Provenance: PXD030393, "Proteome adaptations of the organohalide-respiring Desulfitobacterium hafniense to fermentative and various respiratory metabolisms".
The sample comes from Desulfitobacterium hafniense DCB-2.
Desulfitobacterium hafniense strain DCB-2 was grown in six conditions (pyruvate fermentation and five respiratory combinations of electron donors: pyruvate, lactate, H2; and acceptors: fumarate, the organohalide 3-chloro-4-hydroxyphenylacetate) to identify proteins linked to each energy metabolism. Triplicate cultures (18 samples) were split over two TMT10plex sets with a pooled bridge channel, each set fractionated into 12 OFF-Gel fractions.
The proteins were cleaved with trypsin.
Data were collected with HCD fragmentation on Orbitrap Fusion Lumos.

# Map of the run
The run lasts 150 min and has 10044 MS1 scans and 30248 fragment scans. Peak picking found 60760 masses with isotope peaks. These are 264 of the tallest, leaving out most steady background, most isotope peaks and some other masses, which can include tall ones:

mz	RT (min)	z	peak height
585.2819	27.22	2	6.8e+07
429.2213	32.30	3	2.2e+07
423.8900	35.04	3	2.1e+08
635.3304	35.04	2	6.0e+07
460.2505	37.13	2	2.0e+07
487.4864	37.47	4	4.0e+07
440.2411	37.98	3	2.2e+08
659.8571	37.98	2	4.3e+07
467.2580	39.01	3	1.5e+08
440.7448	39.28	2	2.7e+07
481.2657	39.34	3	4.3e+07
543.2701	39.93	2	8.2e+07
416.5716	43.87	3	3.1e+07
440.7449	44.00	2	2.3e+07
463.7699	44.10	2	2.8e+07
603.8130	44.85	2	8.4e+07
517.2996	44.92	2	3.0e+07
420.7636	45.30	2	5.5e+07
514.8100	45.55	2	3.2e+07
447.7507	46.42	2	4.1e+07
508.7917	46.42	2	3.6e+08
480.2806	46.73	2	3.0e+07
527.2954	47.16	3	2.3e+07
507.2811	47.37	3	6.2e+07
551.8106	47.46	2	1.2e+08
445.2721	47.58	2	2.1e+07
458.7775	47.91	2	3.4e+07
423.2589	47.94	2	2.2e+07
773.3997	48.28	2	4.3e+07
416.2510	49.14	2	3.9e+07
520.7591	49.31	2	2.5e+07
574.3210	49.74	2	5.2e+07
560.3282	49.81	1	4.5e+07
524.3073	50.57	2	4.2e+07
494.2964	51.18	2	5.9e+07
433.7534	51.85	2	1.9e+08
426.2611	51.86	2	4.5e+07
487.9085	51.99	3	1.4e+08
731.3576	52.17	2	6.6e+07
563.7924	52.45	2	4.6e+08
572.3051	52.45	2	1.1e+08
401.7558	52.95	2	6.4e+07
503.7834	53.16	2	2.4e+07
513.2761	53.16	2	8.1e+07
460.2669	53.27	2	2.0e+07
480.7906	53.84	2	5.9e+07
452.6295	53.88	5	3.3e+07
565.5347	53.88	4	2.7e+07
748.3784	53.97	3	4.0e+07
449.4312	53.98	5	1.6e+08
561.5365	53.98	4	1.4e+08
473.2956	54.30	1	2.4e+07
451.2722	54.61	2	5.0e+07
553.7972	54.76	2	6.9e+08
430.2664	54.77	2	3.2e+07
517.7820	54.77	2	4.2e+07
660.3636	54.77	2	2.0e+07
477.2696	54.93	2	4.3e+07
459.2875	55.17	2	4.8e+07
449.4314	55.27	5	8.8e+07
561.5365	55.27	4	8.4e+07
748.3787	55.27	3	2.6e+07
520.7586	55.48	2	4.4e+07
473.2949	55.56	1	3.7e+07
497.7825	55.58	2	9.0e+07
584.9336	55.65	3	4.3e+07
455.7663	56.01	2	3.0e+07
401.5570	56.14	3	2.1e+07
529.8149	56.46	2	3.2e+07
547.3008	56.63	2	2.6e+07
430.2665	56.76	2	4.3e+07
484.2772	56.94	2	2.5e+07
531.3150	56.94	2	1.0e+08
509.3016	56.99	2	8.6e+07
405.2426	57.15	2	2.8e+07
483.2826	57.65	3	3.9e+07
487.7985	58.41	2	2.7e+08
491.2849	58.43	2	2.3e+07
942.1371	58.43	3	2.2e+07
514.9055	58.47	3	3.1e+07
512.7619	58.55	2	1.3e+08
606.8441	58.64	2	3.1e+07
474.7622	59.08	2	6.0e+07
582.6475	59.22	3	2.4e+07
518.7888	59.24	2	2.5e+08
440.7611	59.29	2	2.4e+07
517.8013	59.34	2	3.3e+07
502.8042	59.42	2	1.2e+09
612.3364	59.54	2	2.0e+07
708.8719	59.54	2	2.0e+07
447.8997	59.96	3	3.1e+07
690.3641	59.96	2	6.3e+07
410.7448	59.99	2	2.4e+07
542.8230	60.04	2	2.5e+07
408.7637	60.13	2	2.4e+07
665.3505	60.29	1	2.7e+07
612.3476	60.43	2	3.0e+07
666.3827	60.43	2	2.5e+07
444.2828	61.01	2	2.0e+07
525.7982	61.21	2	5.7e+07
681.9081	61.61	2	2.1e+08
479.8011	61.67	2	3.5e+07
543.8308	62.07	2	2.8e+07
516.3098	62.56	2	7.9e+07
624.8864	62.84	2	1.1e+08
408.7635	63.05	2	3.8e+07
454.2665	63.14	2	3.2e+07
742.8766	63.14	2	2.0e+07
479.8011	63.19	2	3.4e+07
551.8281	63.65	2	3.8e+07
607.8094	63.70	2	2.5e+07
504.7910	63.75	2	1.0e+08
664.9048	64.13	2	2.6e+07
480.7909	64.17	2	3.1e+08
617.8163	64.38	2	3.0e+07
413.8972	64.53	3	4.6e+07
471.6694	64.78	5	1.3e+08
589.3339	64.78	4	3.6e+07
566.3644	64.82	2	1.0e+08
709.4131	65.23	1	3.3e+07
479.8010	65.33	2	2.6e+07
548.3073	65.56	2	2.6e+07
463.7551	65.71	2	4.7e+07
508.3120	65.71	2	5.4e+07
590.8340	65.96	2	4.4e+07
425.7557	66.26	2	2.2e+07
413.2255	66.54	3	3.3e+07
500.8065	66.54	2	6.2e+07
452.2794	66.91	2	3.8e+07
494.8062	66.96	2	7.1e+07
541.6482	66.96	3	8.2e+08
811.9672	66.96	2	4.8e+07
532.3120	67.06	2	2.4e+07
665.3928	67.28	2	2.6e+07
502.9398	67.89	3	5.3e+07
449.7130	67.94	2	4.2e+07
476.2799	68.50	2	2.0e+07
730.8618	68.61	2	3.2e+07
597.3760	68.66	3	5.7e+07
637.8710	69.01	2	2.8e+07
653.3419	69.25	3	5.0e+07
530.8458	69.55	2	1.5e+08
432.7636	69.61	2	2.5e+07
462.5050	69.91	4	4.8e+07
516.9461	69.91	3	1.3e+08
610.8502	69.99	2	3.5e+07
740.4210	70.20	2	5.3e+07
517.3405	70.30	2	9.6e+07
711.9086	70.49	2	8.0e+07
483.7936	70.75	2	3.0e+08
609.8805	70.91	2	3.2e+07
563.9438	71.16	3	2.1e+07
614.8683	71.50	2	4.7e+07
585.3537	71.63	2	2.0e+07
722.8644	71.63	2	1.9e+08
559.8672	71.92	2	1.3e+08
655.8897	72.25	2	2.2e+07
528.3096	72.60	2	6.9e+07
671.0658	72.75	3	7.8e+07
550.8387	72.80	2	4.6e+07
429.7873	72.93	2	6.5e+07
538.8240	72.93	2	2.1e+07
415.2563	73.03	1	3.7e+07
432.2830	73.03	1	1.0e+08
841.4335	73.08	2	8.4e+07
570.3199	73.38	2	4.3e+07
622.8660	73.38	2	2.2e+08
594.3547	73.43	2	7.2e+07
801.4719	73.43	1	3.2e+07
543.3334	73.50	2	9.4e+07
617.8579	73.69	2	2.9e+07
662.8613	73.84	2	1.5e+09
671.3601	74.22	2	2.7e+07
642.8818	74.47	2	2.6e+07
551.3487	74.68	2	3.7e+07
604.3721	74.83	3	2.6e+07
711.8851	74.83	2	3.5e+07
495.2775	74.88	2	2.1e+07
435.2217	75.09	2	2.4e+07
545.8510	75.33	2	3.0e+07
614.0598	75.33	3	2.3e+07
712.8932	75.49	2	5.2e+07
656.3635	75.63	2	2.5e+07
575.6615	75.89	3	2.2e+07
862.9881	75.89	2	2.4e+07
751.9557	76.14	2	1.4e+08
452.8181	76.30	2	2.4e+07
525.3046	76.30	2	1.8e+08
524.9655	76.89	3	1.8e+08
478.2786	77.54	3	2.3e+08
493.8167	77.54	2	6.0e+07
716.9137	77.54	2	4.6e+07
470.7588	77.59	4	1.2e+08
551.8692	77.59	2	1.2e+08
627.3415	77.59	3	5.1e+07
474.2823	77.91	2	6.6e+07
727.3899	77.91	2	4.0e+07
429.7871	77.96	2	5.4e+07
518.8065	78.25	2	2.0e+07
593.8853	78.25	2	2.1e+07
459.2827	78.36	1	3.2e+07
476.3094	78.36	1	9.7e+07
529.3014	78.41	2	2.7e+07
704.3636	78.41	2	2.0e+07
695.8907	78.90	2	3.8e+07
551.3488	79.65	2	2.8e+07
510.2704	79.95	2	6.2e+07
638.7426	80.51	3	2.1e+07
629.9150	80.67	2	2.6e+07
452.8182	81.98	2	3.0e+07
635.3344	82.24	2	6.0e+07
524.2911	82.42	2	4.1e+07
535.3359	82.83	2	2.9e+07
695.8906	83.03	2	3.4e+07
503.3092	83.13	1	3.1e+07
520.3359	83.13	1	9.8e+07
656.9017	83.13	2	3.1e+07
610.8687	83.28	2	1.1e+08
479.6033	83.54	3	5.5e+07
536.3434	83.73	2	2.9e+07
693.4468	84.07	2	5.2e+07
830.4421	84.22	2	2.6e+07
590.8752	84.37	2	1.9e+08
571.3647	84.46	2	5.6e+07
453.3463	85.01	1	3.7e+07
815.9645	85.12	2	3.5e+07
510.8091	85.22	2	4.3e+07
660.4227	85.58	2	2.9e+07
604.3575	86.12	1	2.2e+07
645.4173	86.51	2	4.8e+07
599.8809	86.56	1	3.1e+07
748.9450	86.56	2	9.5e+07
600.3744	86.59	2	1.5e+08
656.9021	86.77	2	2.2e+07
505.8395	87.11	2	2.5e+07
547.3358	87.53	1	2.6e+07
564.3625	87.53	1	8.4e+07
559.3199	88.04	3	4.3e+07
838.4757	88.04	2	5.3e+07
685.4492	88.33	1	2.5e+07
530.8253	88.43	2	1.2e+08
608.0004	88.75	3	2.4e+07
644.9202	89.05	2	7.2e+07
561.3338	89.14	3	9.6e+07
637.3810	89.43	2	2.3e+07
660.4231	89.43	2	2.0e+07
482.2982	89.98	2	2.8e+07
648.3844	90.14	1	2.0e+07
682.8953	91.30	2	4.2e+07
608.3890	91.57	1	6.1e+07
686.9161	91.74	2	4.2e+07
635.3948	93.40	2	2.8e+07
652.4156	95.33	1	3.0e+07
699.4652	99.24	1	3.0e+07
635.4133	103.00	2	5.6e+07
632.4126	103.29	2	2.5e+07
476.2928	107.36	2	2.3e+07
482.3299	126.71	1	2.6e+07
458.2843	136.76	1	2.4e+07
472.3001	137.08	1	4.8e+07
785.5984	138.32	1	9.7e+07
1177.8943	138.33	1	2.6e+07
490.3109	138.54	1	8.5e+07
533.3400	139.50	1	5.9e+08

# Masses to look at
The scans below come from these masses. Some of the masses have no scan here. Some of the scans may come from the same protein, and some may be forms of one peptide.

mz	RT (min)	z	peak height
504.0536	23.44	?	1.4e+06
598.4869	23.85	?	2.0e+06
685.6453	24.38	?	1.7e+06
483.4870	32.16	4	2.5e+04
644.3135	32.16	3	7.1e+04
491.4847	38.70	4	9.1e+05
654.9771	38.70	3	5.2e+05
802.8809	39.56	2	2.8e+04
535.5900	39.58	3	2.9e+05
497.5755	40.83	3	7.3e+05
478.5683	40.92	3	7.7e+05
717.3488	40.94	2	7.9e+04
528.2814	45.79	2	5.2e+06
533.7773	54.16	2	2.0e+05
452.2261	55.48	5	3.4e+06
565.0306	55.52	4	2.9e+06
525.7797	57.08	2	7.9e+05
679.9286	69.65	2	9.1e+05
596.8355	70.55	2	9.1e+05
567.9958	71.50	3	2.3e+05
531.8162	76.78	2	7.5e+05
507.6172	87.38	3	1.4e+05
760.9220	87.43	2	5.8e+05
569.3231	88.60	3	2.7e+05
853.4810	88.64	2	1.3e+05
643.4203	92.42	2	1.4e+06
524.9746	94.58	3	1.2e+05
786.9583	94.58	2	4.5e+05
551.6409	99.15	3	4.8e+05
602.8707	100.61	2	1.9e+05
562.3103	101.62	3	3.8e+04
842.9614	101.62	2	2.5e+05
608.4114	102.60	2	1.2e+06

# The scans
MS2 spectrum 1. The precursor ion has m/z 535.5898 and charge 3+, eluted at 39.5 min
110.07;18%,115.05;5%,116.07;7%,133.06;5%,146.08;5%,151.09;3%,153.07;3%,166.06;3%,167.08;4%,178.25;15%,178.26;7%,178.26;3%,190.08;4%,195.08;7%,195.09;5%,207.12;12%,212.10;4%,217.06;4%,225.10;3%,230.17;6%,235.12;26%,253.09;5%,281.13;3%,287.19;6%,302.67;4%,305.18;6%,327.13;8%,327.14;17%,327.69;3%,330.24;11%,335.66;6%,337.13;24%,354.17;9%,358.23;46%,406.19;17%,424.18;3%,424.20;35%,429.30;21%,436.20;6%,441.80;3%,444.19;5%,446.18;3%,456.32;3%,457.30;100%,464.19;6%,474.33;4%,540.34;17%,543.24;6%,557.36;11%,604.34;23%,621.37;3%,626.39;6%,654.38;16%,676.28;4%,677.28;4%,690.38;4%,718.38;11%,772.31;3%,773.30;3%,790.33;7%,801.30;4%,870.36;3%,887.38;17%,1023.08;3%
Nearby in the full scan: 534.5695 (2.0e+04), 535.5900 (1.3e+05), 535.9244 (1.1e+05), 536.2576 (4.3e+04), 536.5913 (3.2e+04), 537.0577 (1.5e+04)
Call: [+229.1629]-GAVM[+15.9949]NPNDHPHGGG (0.99)
Labelled peaks: imm. H = 110.07; y2-18 = 115.05; y2 = 133.06; y3 = 190.08; internal HG = 195.09; internal HP-28 = 207.12; internal NP = 212.10; internal DH-28 = 225.10; tag ion = 230.17; internal HP = 235.12; internal DH = 253.09; y6^2 = 281.13; b1 = 287.19; internal PND = 327.13; y4 = 327.14; a2 = 330.24; b2 = 358.23; y5 = 424.20; a3 = 429.30; y9^2 = 444.19; b3 = 457.30; internal PNDH = 464.19; b4-64 = 540.34; b4 = 604.34; b5-64 = 654.38; y7 = 676.28; a5 = 690.38; b5 = 718.38; y8-18 = 772.31; y8-17 = 773.30; y8 = 790.33; y9-17 = 870.36; y9 = 887.38

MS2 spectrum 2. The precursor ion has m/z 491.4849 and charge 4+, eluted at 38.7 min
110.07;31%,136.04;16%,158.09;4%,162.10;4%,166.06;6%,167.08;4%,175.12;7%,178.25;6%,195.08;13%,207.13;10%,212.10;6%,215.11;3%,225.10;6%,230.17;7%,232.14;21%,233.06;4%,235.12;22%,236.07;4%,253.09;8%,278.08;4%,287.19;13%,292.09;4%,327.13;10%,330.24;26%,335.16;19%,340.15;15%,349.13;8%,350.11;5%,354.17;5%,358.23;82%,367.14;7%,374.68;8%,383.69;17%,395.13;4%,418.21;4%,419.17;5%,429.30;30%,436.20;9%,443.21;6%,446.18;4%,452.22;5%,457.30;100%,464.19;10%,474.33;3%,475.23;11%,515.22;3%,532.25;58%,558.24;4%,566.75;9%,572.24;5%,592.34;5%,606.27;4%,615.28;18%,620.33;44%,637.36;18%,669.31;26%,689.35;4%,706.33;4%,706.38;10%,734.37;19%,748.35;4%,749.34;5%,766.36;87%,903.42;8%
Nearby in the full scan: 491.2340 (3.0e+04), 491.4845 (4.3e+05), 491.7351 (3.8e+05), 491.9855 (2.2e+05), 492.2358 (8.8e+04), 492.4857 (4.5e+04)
Against scan 1, the neutral mass is about 358.16 Da heavier. Recurring here: scan 1's b1, b2 and b3.
Call: [+229.1629]-GAVM[+31.9898]NPNDHPHGGGEGR (0.90)
Labelled peaks: imm. H = 110.07; y1-17 = 158.09; y1 = 175.12; internal HP-28 = 207.13; internal NP = 212.10; y2-17 = 215.11; internal DH-28 = 225.10; tag ion = 230.17; y2 = 232.14; internal HP = 235.12; internal DH = 253.09; internal M[+31.9898]N = 278.08; b1 = 287.19; internal PND = 327.13; a2 = 330.24; y7^2 = 335.16; y10^3 = 340.15; b2 = 358.23; internal NDH = 367.14; y8-18^2 = 374.68; y8^2 = 383.69; y4 = 418.21; a3 = 429.30; y9-18^2 = 443.21; y9^2 = 452.22; b3 = 457.30; internal PNDH = 464.19; y5 = 475.23; y6-17 = 515.22; y6 = 532.25; y11-17^2 = 558.24; y11^2 = 566.75; a4 = 592.34; y12-18^2 = 606.27; y12^2 = 615.28; b4 = 620.33; y7 = 669.31; a5 = 706.38; b5 = 734.37; y8-18 = 748.35; y8-17 = 749.34; y8 = 766.36; y9 = 903.42

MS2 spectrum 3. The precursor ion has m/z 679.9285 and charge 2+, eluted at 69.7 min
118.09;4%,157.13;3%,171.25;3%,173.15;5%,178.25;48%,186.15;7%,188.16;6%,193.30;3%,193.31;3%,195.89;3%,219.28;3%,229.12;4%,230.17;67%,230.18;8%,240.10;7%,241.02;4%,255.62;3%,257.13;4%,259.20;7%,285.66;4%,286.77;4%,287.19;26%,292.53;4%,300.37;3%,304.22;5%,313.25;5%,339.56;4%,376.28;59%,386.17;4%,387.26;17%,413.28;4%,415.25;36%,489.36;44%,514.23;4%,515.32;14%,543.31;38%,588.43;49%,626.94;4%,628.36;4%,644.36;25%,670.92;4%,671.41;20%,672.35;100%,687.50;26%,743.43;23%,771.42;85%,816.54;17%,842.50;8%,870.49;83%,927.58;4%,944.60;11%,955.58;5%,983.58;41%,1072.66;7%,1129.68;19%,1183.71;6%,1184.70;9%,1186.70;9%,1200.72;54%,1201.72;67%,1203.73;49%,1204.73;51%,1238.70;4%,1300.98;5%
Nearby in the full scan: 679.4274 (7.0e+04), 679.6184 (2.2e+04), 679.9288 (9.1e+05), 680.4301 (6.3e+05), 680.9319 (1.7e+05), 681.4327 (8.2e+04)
Call: [+229.1629]-GQQEVVIK[+229.1629] (0.99)
Labelled peaks: internal EV = 229.12; tag ion = 230.17; internal QQ = 257.13; a1 = 259.20; b1 = 287.19; y1 = 376.28; internal QQE = 386.17; a2 = 387.26; b2 = 415.25; y2 = 489.36; a3 = 515.32; b3 = 543.31; y3 = 588.43; a4 = 644.36; prec-18^2 = 670.92; prec-17^2 = 671.41; b4 = 672.35; y4 = 687.50; a5 = 743.43; b5 = 771.42; y5 = 816.54; a6 = 842.50; b6 = 870.49; y6-17 = 927.58; y6 = 944.60; b7 = 983.58; y7 = 1072.66

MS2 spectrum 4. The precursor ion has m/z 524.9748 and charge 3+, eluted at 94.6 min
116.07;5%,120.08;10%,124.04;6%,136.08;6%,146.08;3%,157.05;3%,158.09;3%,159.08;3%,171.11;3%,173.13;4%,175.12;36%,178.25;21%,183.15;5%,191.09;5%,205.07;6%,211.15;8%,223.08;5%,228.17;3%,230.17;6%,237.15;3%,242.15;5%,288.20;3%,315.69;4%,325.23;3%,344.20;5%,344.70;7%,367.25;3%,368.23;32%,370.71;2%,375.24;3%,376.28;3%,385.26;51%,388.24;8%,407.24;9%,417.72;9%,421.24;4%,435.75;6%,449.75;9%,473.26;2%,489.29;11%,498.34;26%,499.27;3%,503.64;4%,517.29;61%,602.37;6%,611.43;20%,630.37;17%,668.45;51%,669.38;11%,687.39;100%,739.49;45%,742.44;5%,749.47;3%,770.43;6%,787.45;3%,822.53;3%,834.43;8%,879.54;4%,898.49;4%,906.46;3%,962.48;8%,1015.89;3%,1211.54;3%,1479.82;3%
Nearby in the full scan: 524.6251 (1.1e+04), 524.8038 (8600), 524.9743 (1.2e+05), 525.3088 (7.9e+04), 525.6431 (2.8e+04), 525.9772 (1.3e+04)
Call: [+229.1629]-GTELGM[+15.9949]AGLIPLR (0.99)
Labelled peaks: y1-17 = 158.09; internal LG = 171.11; y1 = 175.12; internal IP-28 = 183.15; internal GM[+15.9949] = 205.07; internal IP = 211.15; tag ion = 230.17; internal AGL = 242.15; y2 = 288.20; y3-18 = 367.25; y3-17 = 368.23; y3 = 385.26; b2 = 388.24; a3 = 489.29; y4 = 498.34; b3-18 = 499.27; prec-64^3 = 503.64; b3 = 517.29; a4 = 602.37; y5 = 611.43; b4 = 630.37; y6 = 668.45; b5-18 = 669.38; b5 = 687.39; y7 = 739.49; b6-64 = 770.43; y8-64 = 822.53; b6 = 834.43; y9-64 = 879.54; b8-64 = 898.49; b8 = 962.48

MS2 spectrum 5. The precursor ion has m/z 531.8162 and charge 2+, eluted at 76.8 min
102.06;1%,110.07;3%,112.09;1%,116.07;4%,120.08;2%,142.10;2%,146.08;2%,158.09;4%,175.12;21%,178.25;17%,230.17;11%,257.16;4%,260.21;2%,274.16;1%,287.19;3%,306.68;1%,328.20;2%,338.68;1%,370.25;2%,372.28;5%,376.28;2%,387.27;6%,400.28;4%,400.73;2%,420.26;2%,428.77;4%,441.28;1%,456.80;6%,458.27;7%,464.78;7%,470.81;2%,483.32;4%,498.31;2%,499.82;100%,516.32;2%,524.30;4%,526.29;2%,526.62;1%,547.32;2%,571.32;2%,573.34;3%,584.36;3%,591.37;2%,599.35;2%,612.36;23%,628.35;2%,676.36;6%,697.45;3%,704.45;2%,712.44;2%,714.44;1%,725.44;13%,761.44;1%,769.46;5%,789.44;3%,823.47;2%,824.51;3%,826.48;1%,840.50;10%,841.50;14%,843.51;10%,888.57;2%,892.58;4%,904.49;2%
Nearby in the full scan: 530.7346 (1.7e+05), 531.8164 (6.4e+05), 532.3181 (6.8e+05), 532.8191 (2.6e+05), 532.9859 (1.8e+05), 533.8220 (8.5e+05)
Call: [+229.1629]-GLM[+15.9949]ELVR (0.99)
Labelled peaks: imm. E = 102.06; imm. R-17 = 112.09; y1-17 = 158.09; y1 = 175.12; tag ion = 230.17; y2-17 = 257.16; b1 = 287.19; y3-17 = 370.25; a2 = 372.28; y3 = 387.27; b2 = 400.28; b3-64 = 483.32; y4-18 = 498.31; prec-64^2 = 499.82; y4 = 516.32; b3 = 547.32; y5-64 = 599.35; b4-64 = 612.36; b4 = 676.36; y6-64 = 712.44; b5-64 = 725.44; a5 = 761.44; b5 = 789.44; b6-64 = 824.51

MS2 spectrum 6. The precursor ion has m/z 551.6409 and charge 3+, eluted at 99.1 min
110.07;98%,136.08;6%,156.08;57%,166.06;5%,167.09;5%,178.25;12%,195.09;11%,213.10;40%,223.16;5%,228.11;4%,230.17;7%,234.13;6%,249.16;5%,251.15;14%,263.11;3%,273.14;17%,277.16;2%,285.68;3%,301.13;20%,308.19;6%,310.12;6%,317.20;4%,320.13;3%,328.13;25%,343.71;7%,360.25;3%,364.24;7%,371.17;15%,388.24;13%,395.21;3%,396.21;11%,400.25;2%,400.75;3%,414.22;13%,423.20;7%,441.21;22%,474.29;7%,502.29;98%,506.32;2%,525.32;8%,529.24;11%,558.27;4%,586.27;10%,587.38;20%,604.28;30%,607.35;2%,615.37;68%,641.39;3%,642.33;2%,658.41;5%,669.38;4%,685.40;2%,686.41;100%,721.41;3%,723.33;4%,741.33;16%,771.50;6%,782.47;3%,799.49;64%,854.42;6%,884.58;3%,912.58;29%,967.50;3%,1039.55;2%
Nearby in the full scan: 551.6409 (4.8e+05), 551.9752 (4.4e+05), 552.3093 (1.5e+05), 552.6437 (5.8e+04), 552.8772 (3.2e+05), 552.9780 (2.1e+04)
Call: [+229.1629]-SANIALLHYLDGH (0.99)
Labelled peaks: imm. H = 110.07; imm. Y = 136.08; y1 = 156.08; y2-18 = 195.09; y2 = 213.10; internal LH-28 = 223.16; tag ion = 230.17; internal YL-28 = 249.16; internal LH = 251.15; internal HY-28 = 273.14; internal YL = 277.16; internal HY = 301.13; y3-18 = 310.12; b1 = 317.20; y3 = 328.13; a2 = 360.25; internal LLH = 364.24; y6^2 = 371.17; b2 = 388.24; internal LHY = 414.22; y4-18 = 423.20; y4 = 441.21; a3 = 474.29; b3 = 502.29; b8^2 = 525.32; internal HYLD = 529.24; y5-18 = 586.27; a4 = 587.38; y5 = 604.28; b4 = 615.37; a5 = 658.41; b5-17 = 669.38; b5 = 686.41; y6-18 = 723.33; y6 = 741.33; a6 = 771.50; b6-17 = 782.47; b6 = 799.49; y7 = 854.42; a7 = 884.58; b7 = 912.58; y8 = 967.50

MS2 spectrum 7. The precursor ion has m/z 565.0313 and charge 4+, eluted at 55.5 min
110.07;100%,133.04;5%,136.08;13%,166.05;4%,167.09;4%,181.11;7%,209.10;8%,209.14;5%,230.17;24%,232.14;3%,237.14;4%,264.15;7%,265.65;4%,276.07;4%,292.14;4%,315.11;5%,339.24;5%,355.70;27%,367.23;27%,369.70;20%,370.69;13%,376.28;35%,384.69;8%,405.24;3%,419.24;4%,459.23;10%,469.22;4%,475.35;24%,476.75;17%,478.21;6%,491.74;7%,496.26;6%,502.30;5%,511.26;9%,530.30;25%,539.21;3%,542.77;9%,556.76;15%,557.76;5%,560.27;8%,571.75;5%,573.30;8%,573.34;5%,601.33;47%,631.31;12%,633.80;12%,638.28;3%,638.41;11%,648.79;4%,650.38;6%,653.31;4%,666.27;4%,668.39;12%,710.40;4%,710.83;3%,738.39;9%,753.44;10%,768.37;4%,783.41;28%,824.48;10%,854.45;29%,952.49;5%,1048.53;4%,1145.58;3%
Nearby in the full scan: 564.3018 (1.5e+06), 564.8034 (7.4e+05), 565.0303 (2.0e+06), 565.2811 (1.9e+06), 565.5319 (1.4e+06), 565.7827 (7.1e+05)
Call: [+229.1629]-HYAHEDC[+57.0215]PGHADYVK[+229.1629] (0.75)
Labelled peaks: imm. H = 110.07; imm. C(cam) = 133.04; imm. Y = 136.08; internal AH-28 = 181.11; internal AH = 209.10; tag ion = 230.17; b2^2 = 265.65; internal DC[+57.0215] = 276.07; internal PGH = 292.14; internal C[+57.0215]PG = 315.11; a1 = 339.24; b1 = 367.23; b4^2 = 369.70; y1 = 376.28; y2 = 475.35; internal PGHAD = 478.21; b6^2 = 491.74; a2 = 502.30; b2 = 530.30; b7^2 = 571.75; a3 = 573.34; b3 = 601.33; y3 = 638.41; b9^2 = 648.79; a4 = 710.40; b4 = 738.39; y4 = 753.44; y5 = 824.48

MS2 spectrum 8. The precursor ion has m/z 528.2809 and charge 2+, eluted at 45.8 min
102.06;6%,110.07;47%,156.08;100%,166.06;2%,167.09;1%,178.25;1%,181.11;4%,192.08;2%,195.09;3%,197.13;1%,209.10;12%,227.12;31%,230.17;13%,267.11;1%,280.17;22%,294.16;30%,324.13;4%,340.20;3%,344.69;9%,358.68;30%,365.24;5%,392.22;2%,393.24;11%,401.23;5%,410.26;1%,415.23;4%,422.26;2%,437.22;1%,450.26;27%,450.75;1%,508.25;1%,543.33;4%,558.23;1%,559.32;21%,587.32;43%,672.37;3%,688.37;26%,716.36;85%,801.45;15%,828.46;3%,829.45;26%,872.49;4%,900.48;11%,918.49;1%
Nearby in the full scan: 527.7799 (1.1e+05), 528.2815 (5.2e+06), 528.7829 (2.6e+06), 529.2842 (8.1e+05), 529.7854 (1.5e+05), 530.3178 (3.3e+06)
Call: [+229.1629]-YGHEIAH (0.98)
Labelled peaks: imm. E = 102.06; imm. H = 110.07; y1 = 156.08; internal GH-28 = 167.09; internal GH = 195.09; y2-18 = 209.10; y2 = 227.12; tag ion = 230.17; internal HE = 267.11; internal GHE = 324.13; y3 = 340.20; b4^2 = 358.68; a1 = 365.24; b1 = 393.24; b5^2 = 415.23; a2 = 422.26; internal GHEI = 437.22; b2 = 450.26; b6^2 = 450.75; a3 = 559.32; b3 = 587.32; a4 = 688.37; b4 = 716.36; a5 = 801.45; b5 = 829.45; a6 = 872.49; b6 = 900.48

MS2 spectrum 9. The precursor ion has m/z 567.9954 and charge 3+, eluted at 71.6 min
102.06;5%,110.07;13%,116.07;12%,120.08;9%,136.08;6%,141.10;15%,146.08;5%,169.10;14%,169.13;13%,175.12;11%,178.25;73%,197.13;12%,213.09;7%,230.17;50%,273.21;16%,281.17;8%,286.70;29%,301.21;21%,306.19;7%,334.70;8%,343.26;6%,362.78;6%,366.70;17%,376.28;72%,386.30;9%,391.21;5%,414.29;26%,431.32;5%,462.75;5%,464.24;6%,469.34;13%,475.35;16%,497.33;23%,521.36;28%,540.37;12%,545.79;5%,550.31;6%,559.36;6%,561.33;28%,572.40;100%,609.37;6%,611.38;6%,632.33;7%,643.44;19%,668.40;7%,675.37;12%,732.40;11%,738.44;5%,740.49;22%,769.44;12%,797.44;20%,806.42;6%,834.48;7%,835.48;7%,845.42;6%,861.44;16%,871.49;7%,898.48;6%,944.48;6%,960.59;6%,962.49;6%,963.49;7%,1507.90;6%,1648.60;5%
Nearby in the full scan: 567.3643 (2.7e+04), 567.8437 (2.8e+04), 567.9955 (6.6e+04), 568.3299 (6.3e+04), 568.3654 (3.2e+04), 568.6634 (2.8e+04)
Call: [+229.1629]-ALM[+15.9949]NGETPAPVK[+229.1629] (0.50); or [+229.1629]-AIM[+15.9949]NGETPAPVK[+229.1629] (0.50)
Labelled peaks (best match): imm. E = 102.06; internal PA-28 = 141.10; internal PA = 169.10; internal PV-28 = 169.13; internal PV = 197.13; tag ion = 230.17; a1 = 273.21; y3^2 = 286.70; b1 = 301.21; y1 = 376.28; a2 = 386.30; b2 = 414.29; y2 = 475.35; b3-64 = 497.33; b3 = 561.33; y3 = 572.40; b4-64 = 611.38; y4 = 643.44; b5-64 = 668.40; b4 = 675.37; b5 = 732.40; y5 = 740.49; b6-64 = 797.44; b6 = 861.44; b7-64 = 898.48; b7-18 = 944.48; b7 = 962.49; b7 13C = 963.49

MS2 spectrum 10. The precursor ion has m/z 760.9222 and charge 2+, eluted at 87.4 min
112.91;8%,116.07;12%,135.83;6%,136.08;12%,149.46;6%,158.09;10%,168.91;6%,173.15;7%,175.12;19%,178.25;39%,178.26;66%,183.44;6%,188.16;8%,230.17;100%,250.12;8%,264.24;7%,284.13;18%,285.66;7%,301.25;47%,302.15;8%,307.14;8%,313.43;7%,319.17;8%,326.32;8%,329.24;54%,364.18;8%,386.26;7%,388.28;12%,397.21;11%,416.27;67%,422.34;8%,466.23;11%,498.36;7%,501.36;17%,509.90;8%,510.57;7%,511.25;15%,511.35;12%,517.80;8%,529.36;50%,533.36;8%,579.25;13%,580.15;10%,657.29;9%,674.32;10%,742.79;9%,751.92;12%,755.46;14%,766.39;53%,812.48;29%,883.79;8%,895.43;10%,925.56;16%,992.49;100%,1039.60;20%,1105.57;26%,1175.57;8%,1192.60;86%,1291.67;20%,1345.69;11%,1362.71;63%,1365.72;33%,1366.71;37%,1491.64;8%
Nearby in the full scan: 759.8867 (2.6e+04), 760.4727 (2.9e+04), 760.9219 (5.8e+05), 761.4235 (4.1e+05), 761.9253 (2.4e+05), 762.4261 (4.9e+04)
Call: [+229.1629]-VSLPEGLNYGSR (0.99)
Labelled peaks: imm. Y = 136.08; y1-17 = 158.09; y1 = 175.12; tag ion = 230.17; internal PEG = 284.13; a1 = 301.25; y3-17 = 302.15; y3 = 319.17; b1 = 329.24; a2 = 388.28; internal LPEG = 397.21; b2 = 416.27; a3 = 501.36; internal PEGLN = 511.25; b3-18 = 511.35; b3 = 529.36; y5-17 = 579.25; internal PEGLNY = 674.32; prec-18^2 = 751.92; b5 = 755.46; y7 = 766.39; b6 = 812.48; y8 = 895.43; b7 = 925.56; y9 = 992.49; b8 = 1039.60; y10 = 1105.57; y11-17 = 1175.57; y11 = 1192.60

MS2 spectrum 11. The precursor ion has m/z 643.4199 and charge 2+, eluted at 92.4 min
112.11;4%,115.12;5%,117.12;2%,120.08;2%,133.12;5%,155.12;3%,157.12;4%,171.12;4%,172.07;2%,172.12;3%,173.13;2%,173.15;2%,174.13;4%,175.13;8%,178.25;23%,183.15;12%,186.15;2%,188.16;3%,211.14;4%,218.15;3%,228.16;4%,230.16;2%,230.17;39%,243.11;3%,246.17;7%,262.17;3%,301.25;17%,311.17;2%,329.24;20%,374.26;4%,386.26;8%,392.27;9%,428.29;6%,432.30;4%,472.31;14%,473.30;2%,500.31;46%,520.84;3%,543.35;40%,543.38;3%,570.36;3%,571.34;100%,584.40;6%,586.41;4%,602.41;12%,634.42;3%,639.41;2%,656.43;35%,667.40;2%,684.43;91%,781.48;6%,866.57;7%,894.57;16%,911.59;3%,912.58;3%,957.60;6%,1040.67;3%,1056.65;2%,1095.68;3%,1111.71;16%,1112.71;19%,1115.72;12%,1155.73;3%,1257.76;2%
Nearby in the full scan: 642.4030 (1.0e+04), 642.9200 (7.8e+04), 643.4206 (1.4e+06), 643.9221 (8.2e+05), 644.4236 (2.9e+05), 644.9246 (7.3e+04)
Call: [+229.1629]-VGNALP[+15.9949]IK[+229.1629] (0.35)
Labelled peaks: internal GN = 172.07; tag ion = 230.17; internal GNA = 243.11; a1 = 301.25; b1 = 329.24; b2 = 386.26; a3 = 472.31; b3 = 500.31; a4 = 543.35; b4 = 571.34; y3-18 = 584.40; y3 = 602.41; prec-18^2 = 634.42; a5 = 656.43; b5-17 = 667.40; b5 = 684.43; y7 = 957.60

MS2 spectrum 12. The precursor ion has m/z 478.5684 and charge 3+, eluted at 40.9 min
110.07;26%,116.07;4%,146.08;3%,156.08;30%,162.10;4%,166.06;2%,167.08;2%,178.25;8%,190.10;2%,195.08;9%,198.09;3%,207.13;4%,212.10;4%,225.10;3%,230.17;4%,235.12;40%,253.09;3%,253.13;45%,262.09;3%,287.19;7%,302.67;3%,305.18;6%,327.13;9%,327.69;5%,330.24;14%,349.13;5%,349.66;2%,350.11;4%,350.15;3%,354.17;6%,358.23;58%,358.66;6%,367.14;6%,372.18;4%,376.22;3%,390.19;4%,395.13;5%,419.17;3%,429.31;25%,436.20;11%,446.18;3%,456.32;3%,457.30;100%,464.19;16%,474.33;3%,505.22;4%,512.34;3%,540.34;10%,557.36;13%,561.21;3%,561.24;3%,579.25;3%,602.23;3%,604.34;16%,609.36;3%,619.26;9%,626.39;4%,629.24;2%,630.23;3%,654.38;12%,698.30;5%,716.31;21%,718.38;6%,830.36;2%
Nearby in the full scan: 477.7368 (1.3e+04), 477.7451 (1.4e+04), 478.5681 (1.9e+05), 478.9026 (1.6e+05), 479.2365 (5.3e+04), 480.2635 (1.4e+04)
Relative to scan 1, the neutral mass is about 171.06 Da lighter. Shared peaks include scan 1's b1, b2, b3, b4 and b5. Moved by the same mass: that scan's y4 to 156.08 (y1 here), y5 to 253.13 (y2 here), y7 to 505.22 (y4 here), y8 to 619.26 (y5 here), y9 to 716.31 (y6 here).
Call: [+229.1629]-GAVM[+15.9949]NPNDHPH (0.99)
Labelled peaks: imm. H = 110.07; y1 = 156.08; internal NP = 212.10; internal DH-28 = 225.10; tag ion = 230.17; y2-18 = 235.12; internal DH = 253.09; y2 = 253.13; internal M[+15.9949]N = 262.09; b1 = 287.19; internal PND = 327.13; a2 = 330.24; y6-18^2 = 349.66; y6-17^2 = 350.15; b2 = 358.23; y6^2 = 358.66; internal NDH = 367.14; y3-18 = 372.18; y3 = 390.19; a3 = 429.31; b3 = 457.30; internal PNDH = 464.19; y4 = 505.22; b4-64 = 540.34; internal PNDHP = 561.24; y5-17 = 602.23; b4 = 604.34; y5 = 619.26; b5-64 = 654.38; y6-18 = 698.30; y6 = 716.31; b5 = 718.38; y7 = 830.36

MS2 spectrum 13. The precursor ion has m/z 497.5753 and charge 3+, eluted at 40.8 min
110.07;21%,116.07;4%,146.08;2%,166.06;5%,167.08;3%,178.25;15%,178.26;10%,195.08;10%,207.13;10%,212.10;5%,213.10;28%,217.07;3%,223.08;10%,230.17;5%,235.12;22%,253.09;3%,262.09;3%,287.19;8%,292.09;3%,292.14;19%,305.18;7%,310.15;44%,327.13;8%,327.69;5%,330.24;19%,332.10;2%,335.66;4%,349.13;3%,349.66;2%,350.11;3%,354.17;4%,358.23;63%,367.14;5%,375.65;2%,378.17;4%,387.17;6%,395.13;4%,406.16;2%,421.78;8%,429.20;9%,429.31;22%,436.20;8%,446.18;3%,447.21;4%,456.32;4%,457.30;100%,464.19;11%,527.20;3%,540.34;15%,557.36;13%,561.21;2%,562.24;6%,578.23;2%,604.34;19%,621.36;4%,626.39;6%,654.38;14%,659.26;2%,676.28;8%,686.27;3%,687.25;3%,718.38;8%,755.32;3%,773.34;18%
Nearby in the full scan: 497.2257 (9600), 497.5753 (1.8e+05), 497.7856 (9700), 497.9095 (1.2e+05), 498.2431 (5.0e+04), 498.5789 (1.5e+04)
Relative to scan 12, this peptide measures about 57.02 Da heavier. Shared peaks include scan 12's b1, b2, b3, b4 and b5. Moved by the same mass: that scan's y1 to 213.10 (y2 here), y2 to 310.15 (y3 here), y3 to 447.21 (y4 here), y4 to 562.24 (y5 here), y5 to 676.28 (y6 here).
Call: [+229.1629]-GAVM[+15.9949]NPNDHPHG (0.99)
Labelled peaks: imm. H = 110.07; internal HP-28 = 207.13; internal NP = 212.10; y2 = 213.10; tag ion = 230.17; internal HP = 235.12; internal DH = 253.09; internal M[+15.9949]N = 262.09; b1 = 287.19; y3-18 = 292.14; y3 = 310.15; internal PND = 327.13; a2 = 330.24; b2 = 358.23; internal NDH = 367.14; y7-18^2 = 378.17; y7^2 = 387.17; y4-18 = 429.20; a3 = 429.31; y4 = 447.21; b3 = 457.30; internal PNDH = 464.19; b4-64 = 540.34; y5 = 562.24; b4 = 604.34; b5-64 = 654.38; y6-17 = 659.26; y6 = 676.28; b5 = 718.38; y7-18 = 755.32; y7 = 773.34

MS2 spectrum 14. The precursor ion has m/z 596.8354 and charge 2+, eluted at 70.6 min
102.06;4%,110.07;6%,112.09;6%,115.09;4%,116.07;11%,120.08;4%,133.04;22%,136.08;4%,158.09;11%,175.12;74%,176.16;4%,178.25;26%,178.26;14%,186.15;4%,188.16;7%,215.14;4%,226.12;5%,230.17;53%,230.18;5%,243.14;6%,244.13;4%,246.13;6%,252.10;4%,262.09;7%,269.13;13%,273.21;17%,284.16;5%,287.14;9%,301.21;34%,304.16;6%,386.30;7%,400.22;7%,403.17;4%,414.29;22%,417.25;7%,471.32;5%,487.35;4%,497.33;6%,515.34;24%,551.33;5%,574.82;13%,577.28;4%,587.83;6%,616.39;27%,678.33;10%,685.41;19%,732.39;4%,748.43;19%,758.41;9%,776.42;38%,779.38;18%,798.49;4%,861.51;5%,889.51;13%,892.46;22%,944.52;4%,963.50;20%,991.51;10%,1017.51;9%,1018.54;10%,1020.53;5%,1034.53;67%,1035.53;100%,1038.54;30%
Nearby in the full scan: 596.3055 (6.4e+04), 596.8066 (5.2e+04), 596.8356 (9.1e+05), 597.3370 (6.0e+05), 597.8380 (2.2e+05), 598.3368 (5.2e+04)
Call: [+229.1629]-ALTTC[+57.0215]LER (0.99)
Labelled peaks: imm. E = 102.06; imm. R-17 = 112.09; imm. C(cam) = 133.04; y1-17 = 158.09; y1 = 175.12; internal LT = 215.14; tag ion = 230.17; internal LE = 243.14; internal TC[+57.0215] = 262.09; a1 = 273.21; y2-17 = 287.14; b1 = 301.21; y2 = 304.16; a2 = 386.30; y3-17 = 400.22; internal C[+57.0215]LE = 403.17; b2 = 414.29; y3 = 417.25; a3 = 487.35; b3-18 = 497.33; b3 = 515.34; y4 = 577.28; prec-18^2 = 587.83; b4 = 616.39; y5 = 678.33; a5 = 748.43; b5-18 = 758.41; b5 = 776.42; y6 = 779.38; a6 = 861.51; b6 = 889.51; y7 = 892.46; b7 = 1018.54

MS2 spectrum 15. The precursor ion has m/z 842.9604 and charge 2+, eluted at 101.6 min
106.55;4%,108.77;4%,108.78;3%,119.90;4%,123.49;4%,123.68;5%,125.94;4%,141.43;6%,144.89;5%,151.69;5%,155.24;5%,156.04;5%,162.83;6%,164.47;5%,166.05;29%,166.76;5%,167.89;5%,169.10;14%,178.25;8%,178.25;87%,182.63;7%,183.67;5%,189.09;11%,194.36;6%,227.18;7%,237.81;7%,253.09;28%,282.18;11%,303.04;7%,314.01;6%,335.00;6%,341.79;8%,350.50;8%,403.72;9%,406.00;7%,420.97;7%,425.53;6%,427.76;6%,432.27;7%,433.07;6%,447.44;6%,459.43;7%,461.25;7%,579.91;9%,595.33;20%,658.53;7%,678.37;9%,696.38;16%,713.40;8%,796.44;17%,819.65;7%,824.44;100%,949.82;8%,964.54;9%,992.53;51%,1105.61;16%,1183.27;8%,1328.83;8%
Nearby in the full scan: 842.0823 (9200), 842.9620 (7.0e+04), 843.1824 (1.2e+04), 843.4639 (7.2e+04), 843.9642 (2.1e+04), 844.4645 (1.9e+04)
Call: [+229.1629]-TTYTQPAILLTSM[+15.9949] (0.99)
Labelled peaks: y1 = 166.05; y2-64 = 189.09; y2 = 253.09; internal PAI = 282.18; b2 = 432.27; b3 = 595.33; b4-18 = 678.37; b4 = 696.38; a5 = 796.44; b5 = 824.44; a7 = 964.54; b7 = 992.53; b8 = 1105.61

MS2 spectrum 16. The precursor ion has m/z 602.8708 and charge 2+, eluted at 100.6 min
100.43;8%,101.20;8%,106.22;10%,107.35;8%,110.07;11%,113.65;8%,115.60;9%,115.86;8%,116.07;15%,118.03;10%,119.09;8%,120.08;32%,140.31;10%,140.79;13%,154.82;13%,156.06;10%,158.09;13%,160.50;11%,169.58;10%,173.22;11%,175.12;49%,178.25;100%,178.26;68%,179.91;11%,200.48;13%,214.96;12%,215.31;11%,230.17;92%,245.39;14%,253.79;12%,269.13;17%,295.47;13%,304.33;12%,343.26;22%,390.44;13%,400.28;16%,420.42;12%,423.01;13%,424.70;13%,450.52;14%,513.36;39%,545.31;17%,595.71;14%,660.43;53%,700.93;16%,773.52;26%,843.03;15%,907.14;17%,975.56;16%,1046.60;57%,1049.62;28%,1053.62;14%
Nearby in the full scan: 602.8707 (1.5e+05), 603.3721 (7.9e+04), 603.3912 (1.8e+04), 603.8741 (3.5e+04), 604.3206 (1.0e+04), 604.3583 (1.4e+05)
Call: [+229.1629]-IGLFLQER (0.98)
Labelled peaks: imm. F = 120.08; y1-17 = 158.09; y1 = 175.12; tag ion = 230.17; b1 = 343.26; b2 = 400.28; b3 = 513.36; y4 = 545.31; b4 = 660.43; b5 = 773.52

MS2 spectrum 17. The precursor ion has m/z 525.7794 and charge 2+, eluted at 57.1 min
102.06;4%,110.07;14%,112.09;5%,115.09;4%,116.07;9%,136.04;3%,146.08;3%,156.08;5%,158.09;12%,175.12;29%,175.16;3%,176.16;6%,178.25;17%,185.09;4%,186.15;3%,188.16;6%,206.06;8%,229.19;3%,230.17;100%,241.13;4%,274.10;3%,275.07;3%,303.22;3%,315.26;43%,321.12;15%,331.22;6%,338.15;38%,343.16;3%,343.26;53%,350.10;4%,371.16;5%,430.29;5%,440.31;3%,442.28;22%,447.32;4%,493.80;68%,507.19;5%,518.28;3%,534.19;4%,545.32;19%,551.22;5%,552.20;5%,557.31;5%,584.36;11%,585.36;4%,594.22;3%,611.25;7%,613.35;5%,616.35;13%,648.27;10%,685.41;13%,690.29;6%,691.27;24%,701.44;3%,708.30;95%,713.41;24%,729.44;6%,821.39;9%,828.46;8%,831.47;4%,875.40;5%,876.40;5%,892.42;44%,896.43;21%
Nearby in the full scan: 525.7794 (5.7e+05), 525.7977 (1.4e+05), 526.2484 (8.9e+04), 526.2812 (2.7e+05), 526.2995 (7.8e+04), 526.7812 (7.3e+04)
Call: [+229.1629]-LPSGEM[+31.9898]R (0.90)
Labelled peaks: imm. E = 102.06; imm. R-17 = 112.09; y1-17 = 158.09; y1 = 175.12; internal PS = 185.09; tag ion = 230.17; internal SGE = 274.10; a1 = 315.26; y2-17 = 321.12; y2 = 338.15; b1 = 343.26; internal GEM[+31.9898] = 350.10; internal PSGE = 371.16; b2 = 440.31; y4-17 = 507.19; internal PSGEM[+31.9898] = 534.19; b4 = 584.36; y5-17 = 594.22; y5 = 611.25; a5 = 685.41; y6-18 = 690.29; y6-17 = 691.27; y6 = 708.30; b5 = 713.41

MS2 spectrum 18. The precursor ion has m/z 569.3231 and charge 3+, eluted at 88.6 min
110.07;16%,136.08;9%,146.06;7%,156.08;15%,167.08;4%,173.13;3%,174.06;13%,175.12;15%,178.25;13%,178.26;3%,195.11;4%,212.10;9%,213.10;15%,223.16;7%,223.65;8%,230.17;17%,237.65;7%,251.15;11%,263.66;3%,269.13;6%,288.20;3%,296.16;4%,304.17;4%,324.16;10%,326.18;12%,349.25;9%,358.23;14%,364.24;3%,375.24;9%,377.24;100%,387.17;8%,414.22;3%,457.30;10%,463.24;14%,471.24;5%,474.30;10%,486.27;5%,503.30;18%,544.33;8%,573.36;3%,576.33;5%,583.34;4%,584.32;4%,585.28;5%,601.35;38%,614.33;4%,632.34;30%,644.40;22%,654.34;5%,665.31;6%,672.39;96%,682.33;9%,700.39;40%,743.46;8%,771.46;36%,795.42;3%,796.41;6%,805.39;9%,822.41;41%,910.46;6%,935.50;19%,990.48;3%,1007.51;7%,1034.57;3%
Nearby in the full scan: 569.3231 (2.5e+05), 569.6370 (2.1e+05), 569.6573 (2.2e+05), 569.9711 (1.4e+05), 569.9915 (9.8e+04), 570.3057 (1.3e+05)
Call: [+229.1629]-QVSGAVLW[+3.9949]EQSIR (0.90)
Labelled peaks: y1 = 175.12; tag ion = 230.17; y2 = 288.20; internal LW[+3.9949] = 304.17; b1 = 358.23; y3 = 375.24; b2 = 457.30; y4-17 = 486.27; y4 = 503.30; b3 = 544.33; a4 = 573.36; b4-18 = 583.34; b4-17 = 584.32; b4 = 601.35; y5-18 = 614.33; y5 = 632.34; a5 = 644.40; b5 = 672.39; a6 = 743.46; b6 = 771.46; y6-17 = 805.39; y6 = 822.41; y7 = 935.50; y8 = 1034.57

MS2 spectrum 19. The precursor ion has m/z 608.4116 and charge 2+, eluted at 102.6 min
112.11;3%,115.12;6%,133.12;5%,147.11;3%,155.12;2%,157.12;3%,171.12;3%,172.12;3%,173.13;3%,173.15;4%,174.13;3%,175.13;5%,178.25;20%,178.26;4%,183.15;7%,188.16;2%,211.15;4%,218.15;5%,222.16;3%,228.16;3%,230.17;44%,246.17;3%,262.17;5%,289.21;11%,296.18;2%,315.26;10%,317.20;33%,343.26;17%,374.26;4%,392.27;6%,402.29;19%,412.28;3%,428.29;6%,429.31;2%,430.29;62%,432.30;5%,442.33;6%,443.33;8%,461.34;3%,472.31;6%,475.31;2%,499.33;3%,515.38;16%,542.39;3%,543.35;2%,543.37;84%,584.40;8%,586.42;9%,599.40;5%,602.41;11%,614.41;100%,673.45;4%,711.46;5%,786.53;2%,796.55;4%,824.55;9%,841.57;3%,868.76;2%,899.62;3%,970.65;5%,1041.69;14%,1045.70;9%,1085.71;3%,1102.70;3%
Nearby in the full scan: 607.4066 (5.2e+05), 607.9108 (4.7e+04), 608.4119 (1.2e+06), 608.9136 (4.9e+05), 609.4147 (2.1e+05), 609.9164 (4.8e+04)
Call: [+229.1629]-SLLAP[+15.9949]LK[+229.1629] (0.30)
Labelled peaks: tag ion = 230.17; a1 = 289.21; b1 = 317.20; a2 = 402.29; b2-18 = 412.28; b2 = 430.29; a3 = 515.38; b3 = 543.37; y3-18 = 584.40; a4 = 586.42; prec-18^2 = 599.40; y3 = 602.41; b4 = 614.41; y4 = 673.45; y5 = 786.53; y6 = 899.62

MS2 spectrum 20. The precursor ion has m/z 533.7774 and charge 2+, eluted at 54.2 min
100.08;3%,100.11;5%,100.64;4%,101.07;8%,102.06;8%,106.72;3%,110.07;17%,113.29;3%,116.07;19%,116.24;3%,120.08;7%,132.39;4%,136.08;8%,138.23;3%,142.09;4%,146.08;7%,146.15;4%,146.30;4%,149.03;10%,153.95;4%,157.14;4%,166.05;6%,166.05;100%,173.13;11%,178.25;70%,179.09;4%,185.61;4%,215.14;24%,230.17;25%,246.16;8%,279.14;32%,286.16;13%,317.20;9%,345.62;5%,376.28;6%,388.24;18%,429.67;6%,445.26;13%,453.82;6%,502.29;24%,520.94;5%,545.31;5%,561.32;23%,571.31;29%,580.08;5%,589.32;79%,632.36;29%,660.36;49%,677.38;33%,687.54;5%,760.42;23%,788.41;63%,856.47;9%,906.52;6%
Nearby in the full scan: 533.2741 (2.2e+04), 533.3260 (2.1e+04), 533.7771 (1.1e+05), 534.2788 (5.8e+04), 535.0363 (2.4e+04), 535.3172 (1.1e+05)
Call: [+229.1629]-SAGGSAQLM[+15.9949] (0.99)
Labelled peaks: imm. Q = 101.07; y1-64 = 102.06; y1 = 166.05; y2-64 = 215.14; tag ion = 230.17; y2 = 279.14; b1 = 317.20; b2 = 388.24; b3 = 445.26; b4 = 502.29; a5 = 561.32; b5-18 = 571.31; b5 = 589.32; a6 = 632.36; b6 = 660.36; a7 = 760.42; b7 = 788.41

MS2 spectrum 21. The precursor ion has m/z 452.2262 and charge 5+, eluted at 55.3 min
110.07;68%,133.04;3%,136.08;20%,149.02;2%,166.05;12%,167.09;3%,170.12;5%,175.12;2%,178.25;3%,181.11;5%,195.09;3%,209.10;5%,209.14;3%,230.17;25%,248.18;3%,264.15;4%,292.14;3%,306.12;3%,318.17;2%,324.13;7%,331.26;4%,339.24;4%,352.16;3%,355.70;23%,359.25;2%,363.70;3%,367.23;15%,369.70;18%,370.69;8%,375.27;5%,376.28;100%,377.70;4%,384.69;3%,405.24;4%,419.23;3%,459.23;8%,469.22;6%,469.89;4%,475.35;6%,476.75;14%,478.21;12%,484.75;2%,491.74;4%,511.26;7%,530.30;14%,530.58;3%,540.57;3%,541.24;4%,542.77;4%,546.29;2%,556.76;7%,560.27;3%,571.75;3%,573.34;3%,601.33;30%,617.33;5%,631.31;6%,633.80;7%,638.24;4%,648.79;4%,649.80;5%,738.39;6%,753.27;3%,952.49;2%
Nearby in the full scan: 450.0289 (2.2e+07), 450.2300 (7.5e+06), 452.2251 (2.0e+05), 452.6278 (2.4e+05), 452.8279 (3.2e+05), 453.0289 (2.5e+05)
Call: [+229.1629]-HYAHEDC[+57.0215]PGHADYVK[+229.1629] (0.75)
Labelled peaks: imm. H = 110.07; imm. C(cam) = 133.04; imm. Y = 136.08; internal GH-28 = 167.09; internal AH-28 = 181.11; internal GH = 195.09; internal AH = 209.10; tag ion = 230.17; internal PGH = 292.14; internal HAD = 324.13; a1 = 339.24; y1-17 = 359.25; b1 = 367.23; b4^2 = 369.70; y1 = 376.28; y2 = 475.35; internal PGHAD = 478.21; b6^2 = 491.74; b2 = 530.30; b12^3 = 540.57; b7^2 = 571.75; a3 = 573.34; b3 = 601.33; b9^2 = 648.79; b4 = 738.39

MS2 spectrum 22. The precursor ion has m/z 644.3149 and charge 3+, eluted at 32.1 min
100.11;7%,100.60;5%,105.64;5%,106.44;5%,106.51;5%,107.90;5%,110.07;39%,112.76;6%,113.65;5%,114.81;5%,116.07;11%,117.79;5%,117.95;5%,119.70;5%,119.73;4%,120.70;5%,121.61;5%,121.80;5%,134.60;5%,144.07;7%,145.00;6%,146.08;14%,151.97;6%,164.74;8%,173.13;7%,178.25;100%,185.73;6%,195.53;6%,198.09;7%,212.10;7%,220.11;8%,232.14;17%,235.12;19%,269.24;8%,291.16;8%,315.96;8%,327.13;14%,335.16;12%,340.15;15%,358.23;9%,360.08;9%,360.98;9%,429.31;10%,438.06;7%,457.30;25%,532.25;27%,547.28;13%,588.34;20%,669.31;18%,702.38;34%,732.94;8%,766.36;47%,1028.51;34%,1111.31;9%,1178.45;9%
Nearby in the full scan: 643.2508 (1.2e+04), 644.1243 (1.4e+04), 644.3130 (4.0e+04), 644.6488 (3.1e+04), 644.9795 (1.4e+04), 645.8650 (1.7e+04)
Against scan 2, the neutral mass is about 31.99 Da lighter. Recurring here: scan 2's b2, b3, y2, y6, y7, y7^2 and y8. Shifted by that mass: scan 2's b4 to 588.34, b5 to 702.38.
Call: [+229.1629]-GAVMNPNDHPHGGGEGR (0.99)
Labelled peaks: imm. H = 110.07; internal NP = 212.10; y2 = 232.14; internal HP = 235.12; internal PND = 327.13; y7^2 = 335.16; b2 = 358.23; a3 = 429.31; b3 = 457.30; y6 = 532.25; b4 = 588.34; y7 = 669.31; b5 = 702.38; y8 = 766.36; b8 = 1028.51

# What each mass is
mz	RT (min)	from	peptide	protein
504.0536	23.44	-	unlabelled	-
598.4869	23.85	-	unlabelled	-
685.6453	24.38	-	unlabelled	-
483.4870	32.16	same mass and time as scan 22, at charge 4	[+229.1629]-GAVMNPNDHPHGGGEGR	rplB
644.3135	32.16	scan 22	[+229.1629]-GAVMNPNDHPHGGGEGR	rplB
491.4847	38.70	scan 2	[+229.1629]-GAVM[+31.9898]NPNDHPHGGGEGR	rplB
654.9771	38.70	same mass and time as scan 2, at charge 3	[+229.1629]-GAVM[+31.9898]NPNDHPHGGGEGR	rplB
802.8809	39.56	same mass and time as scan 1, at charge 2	[+229.1629]-GAVM[+15.9949]NPNDHPHGGG	rplB
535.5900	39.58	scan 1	[+229.1629]-GAVM[+15.9949]NPNDHPHGGG	rplB
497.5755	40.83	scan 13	[+229.1629]-GAVM[+15.9949]NPNDHPHG	rplB
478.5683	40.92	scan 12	[+229.1629]-GAVM[+15.9949]NPNDHPH	rplB
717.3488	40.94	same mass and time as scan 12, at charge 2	[+229.1629]-GAVM[+15.9949]NPNDHPH	rplB
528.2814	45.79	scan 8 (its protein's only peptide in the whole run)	[+229.1629]-YGHEIAH	Radical SAM domain protein (B8FTU4) (rests on one peptide)
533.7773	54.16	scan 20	[+229.1629]-SAGGSAQLM[+15.9949]	rplB
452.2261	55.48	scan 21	[+229.1629]-HYAHEDC[+57.0215]PGHADYVK[+229.1629] (uncertain)	-
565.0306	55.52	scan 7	[+229.1629]-HYAHEDC[+57.0215]PGHADYVK[+229.1629] (uncertain)	-
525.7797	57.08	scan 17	[+229.1629]-LPSGEM[+31.9898]R	rplB
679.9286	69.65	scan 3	[+229.1629]-GQQEVVIK[+229.1629]	Chemotaxis protein CheA (B8FTS1)
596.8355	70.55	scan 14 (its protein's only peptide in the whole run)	[+229.1629]-ALTTC[+57.0215]LER	DNA topoisomerase (ATP-hydrolyzing) (B8FW90) (rests on one peptide)
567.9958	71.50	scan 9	[+229.1629]-ALM[+15.9949]NGETPAPVK[+229.1629] (I or L uncertain)	Chemotaxis protein CheA (B8FTS1)
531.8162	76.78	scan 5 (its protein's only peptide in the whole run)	[+229.1629]-GLM[+15.9949]ELVR	Acetolactate synthase small subunit (B8FU97) (rests on one peptide)
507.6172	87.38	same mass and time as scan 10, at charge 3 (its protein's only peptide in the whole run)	[+229.1629]-VSLPEGLNYGSR	YbbR family protein (B8FX10) (rests on one peptide)
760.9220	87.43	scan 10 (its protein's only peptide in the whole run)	[+229.1629]-VSLPEGLNYGSR	YbbR family protein (B8FX10) (rests on one peptide)
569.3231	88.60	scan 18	[+229.1629]-QVSGAVLW[+3.9949]EQSIR	Malonyl CoA-acyl carrier protein transacylase (B8FRS4)
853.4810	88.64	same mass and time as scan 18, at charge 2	[+229.1629]-QVSGAVLW[+3.9949]EQSIR	Malonyl CoA-acyl carrier protein transacylase (B8FRS4)
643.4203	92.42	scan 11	[+229.1629]-VGNALP[+15.9949]IK[+229.1629] (only a guess)	rplB, if the peptide is right
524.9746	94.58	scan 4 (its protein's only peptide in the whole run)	[+229.1629]-GTELGM[+15.9949]AGLIPLR	Ribosomal RNA small subunit methyltransferase E (B8FUN1) (rests on one peptide)
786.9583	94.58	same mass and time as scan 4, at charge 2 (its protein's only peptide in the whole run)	[+229.1629]-GTELGM[+15.9949]AGLIPLR	Ribosomal RNA small subunit methyltransferase E (B8FUN1) (rests on one peptide)
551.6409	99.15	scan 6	[+229.1629]-SANIALLHYLDGH	rplB
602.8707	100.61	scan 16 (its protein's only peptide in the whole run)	[+229.1629]-IGLFLQER	Dhaf_4722 (rests on one peptide)
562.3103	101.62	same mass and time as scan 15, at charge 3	[+229.1629]-TTYTQPAILLTSM[+15.9949]	Malonyl CoA-acyl carrier protein transacylase (B8FRS4)
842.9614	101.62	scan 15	[+229.1629]-TTYTQPAILLTSM[+15.9949]	Malonyl CoA-acyl carrier protein transacylase (B8FRS4)
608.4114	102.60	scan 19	[+229.1629]-SLLAP[+15.9949]LK[+229.1629] (only a guess)	rplB, if the peptide is right

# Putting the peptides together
- Scans 1, 2, 6, 12, 13, 17, 20 and 22: 7 peptides of Large ribosomal subunit protein uL2 (rplB, B8G1W9). These scans cover residues 88-100, 157-165, 176-182 and 222-238 of its 276 residues. Scans 11 and 19 may belong here too.
- Scans 3 and 9: 2 peptides of Chemotaxis protein CheA (Dhaf_4155, B8FTS1). These scans cover residues 132-143 and 680-687 of its 729 residues.
- Scans 15 and 18: 2 peptides of Malonyl CoA-acyl carrier protein transacylase (Dhaf_3818, B8FRS4). These scans cover residues 58-70 and 250-262 of its 313 residues.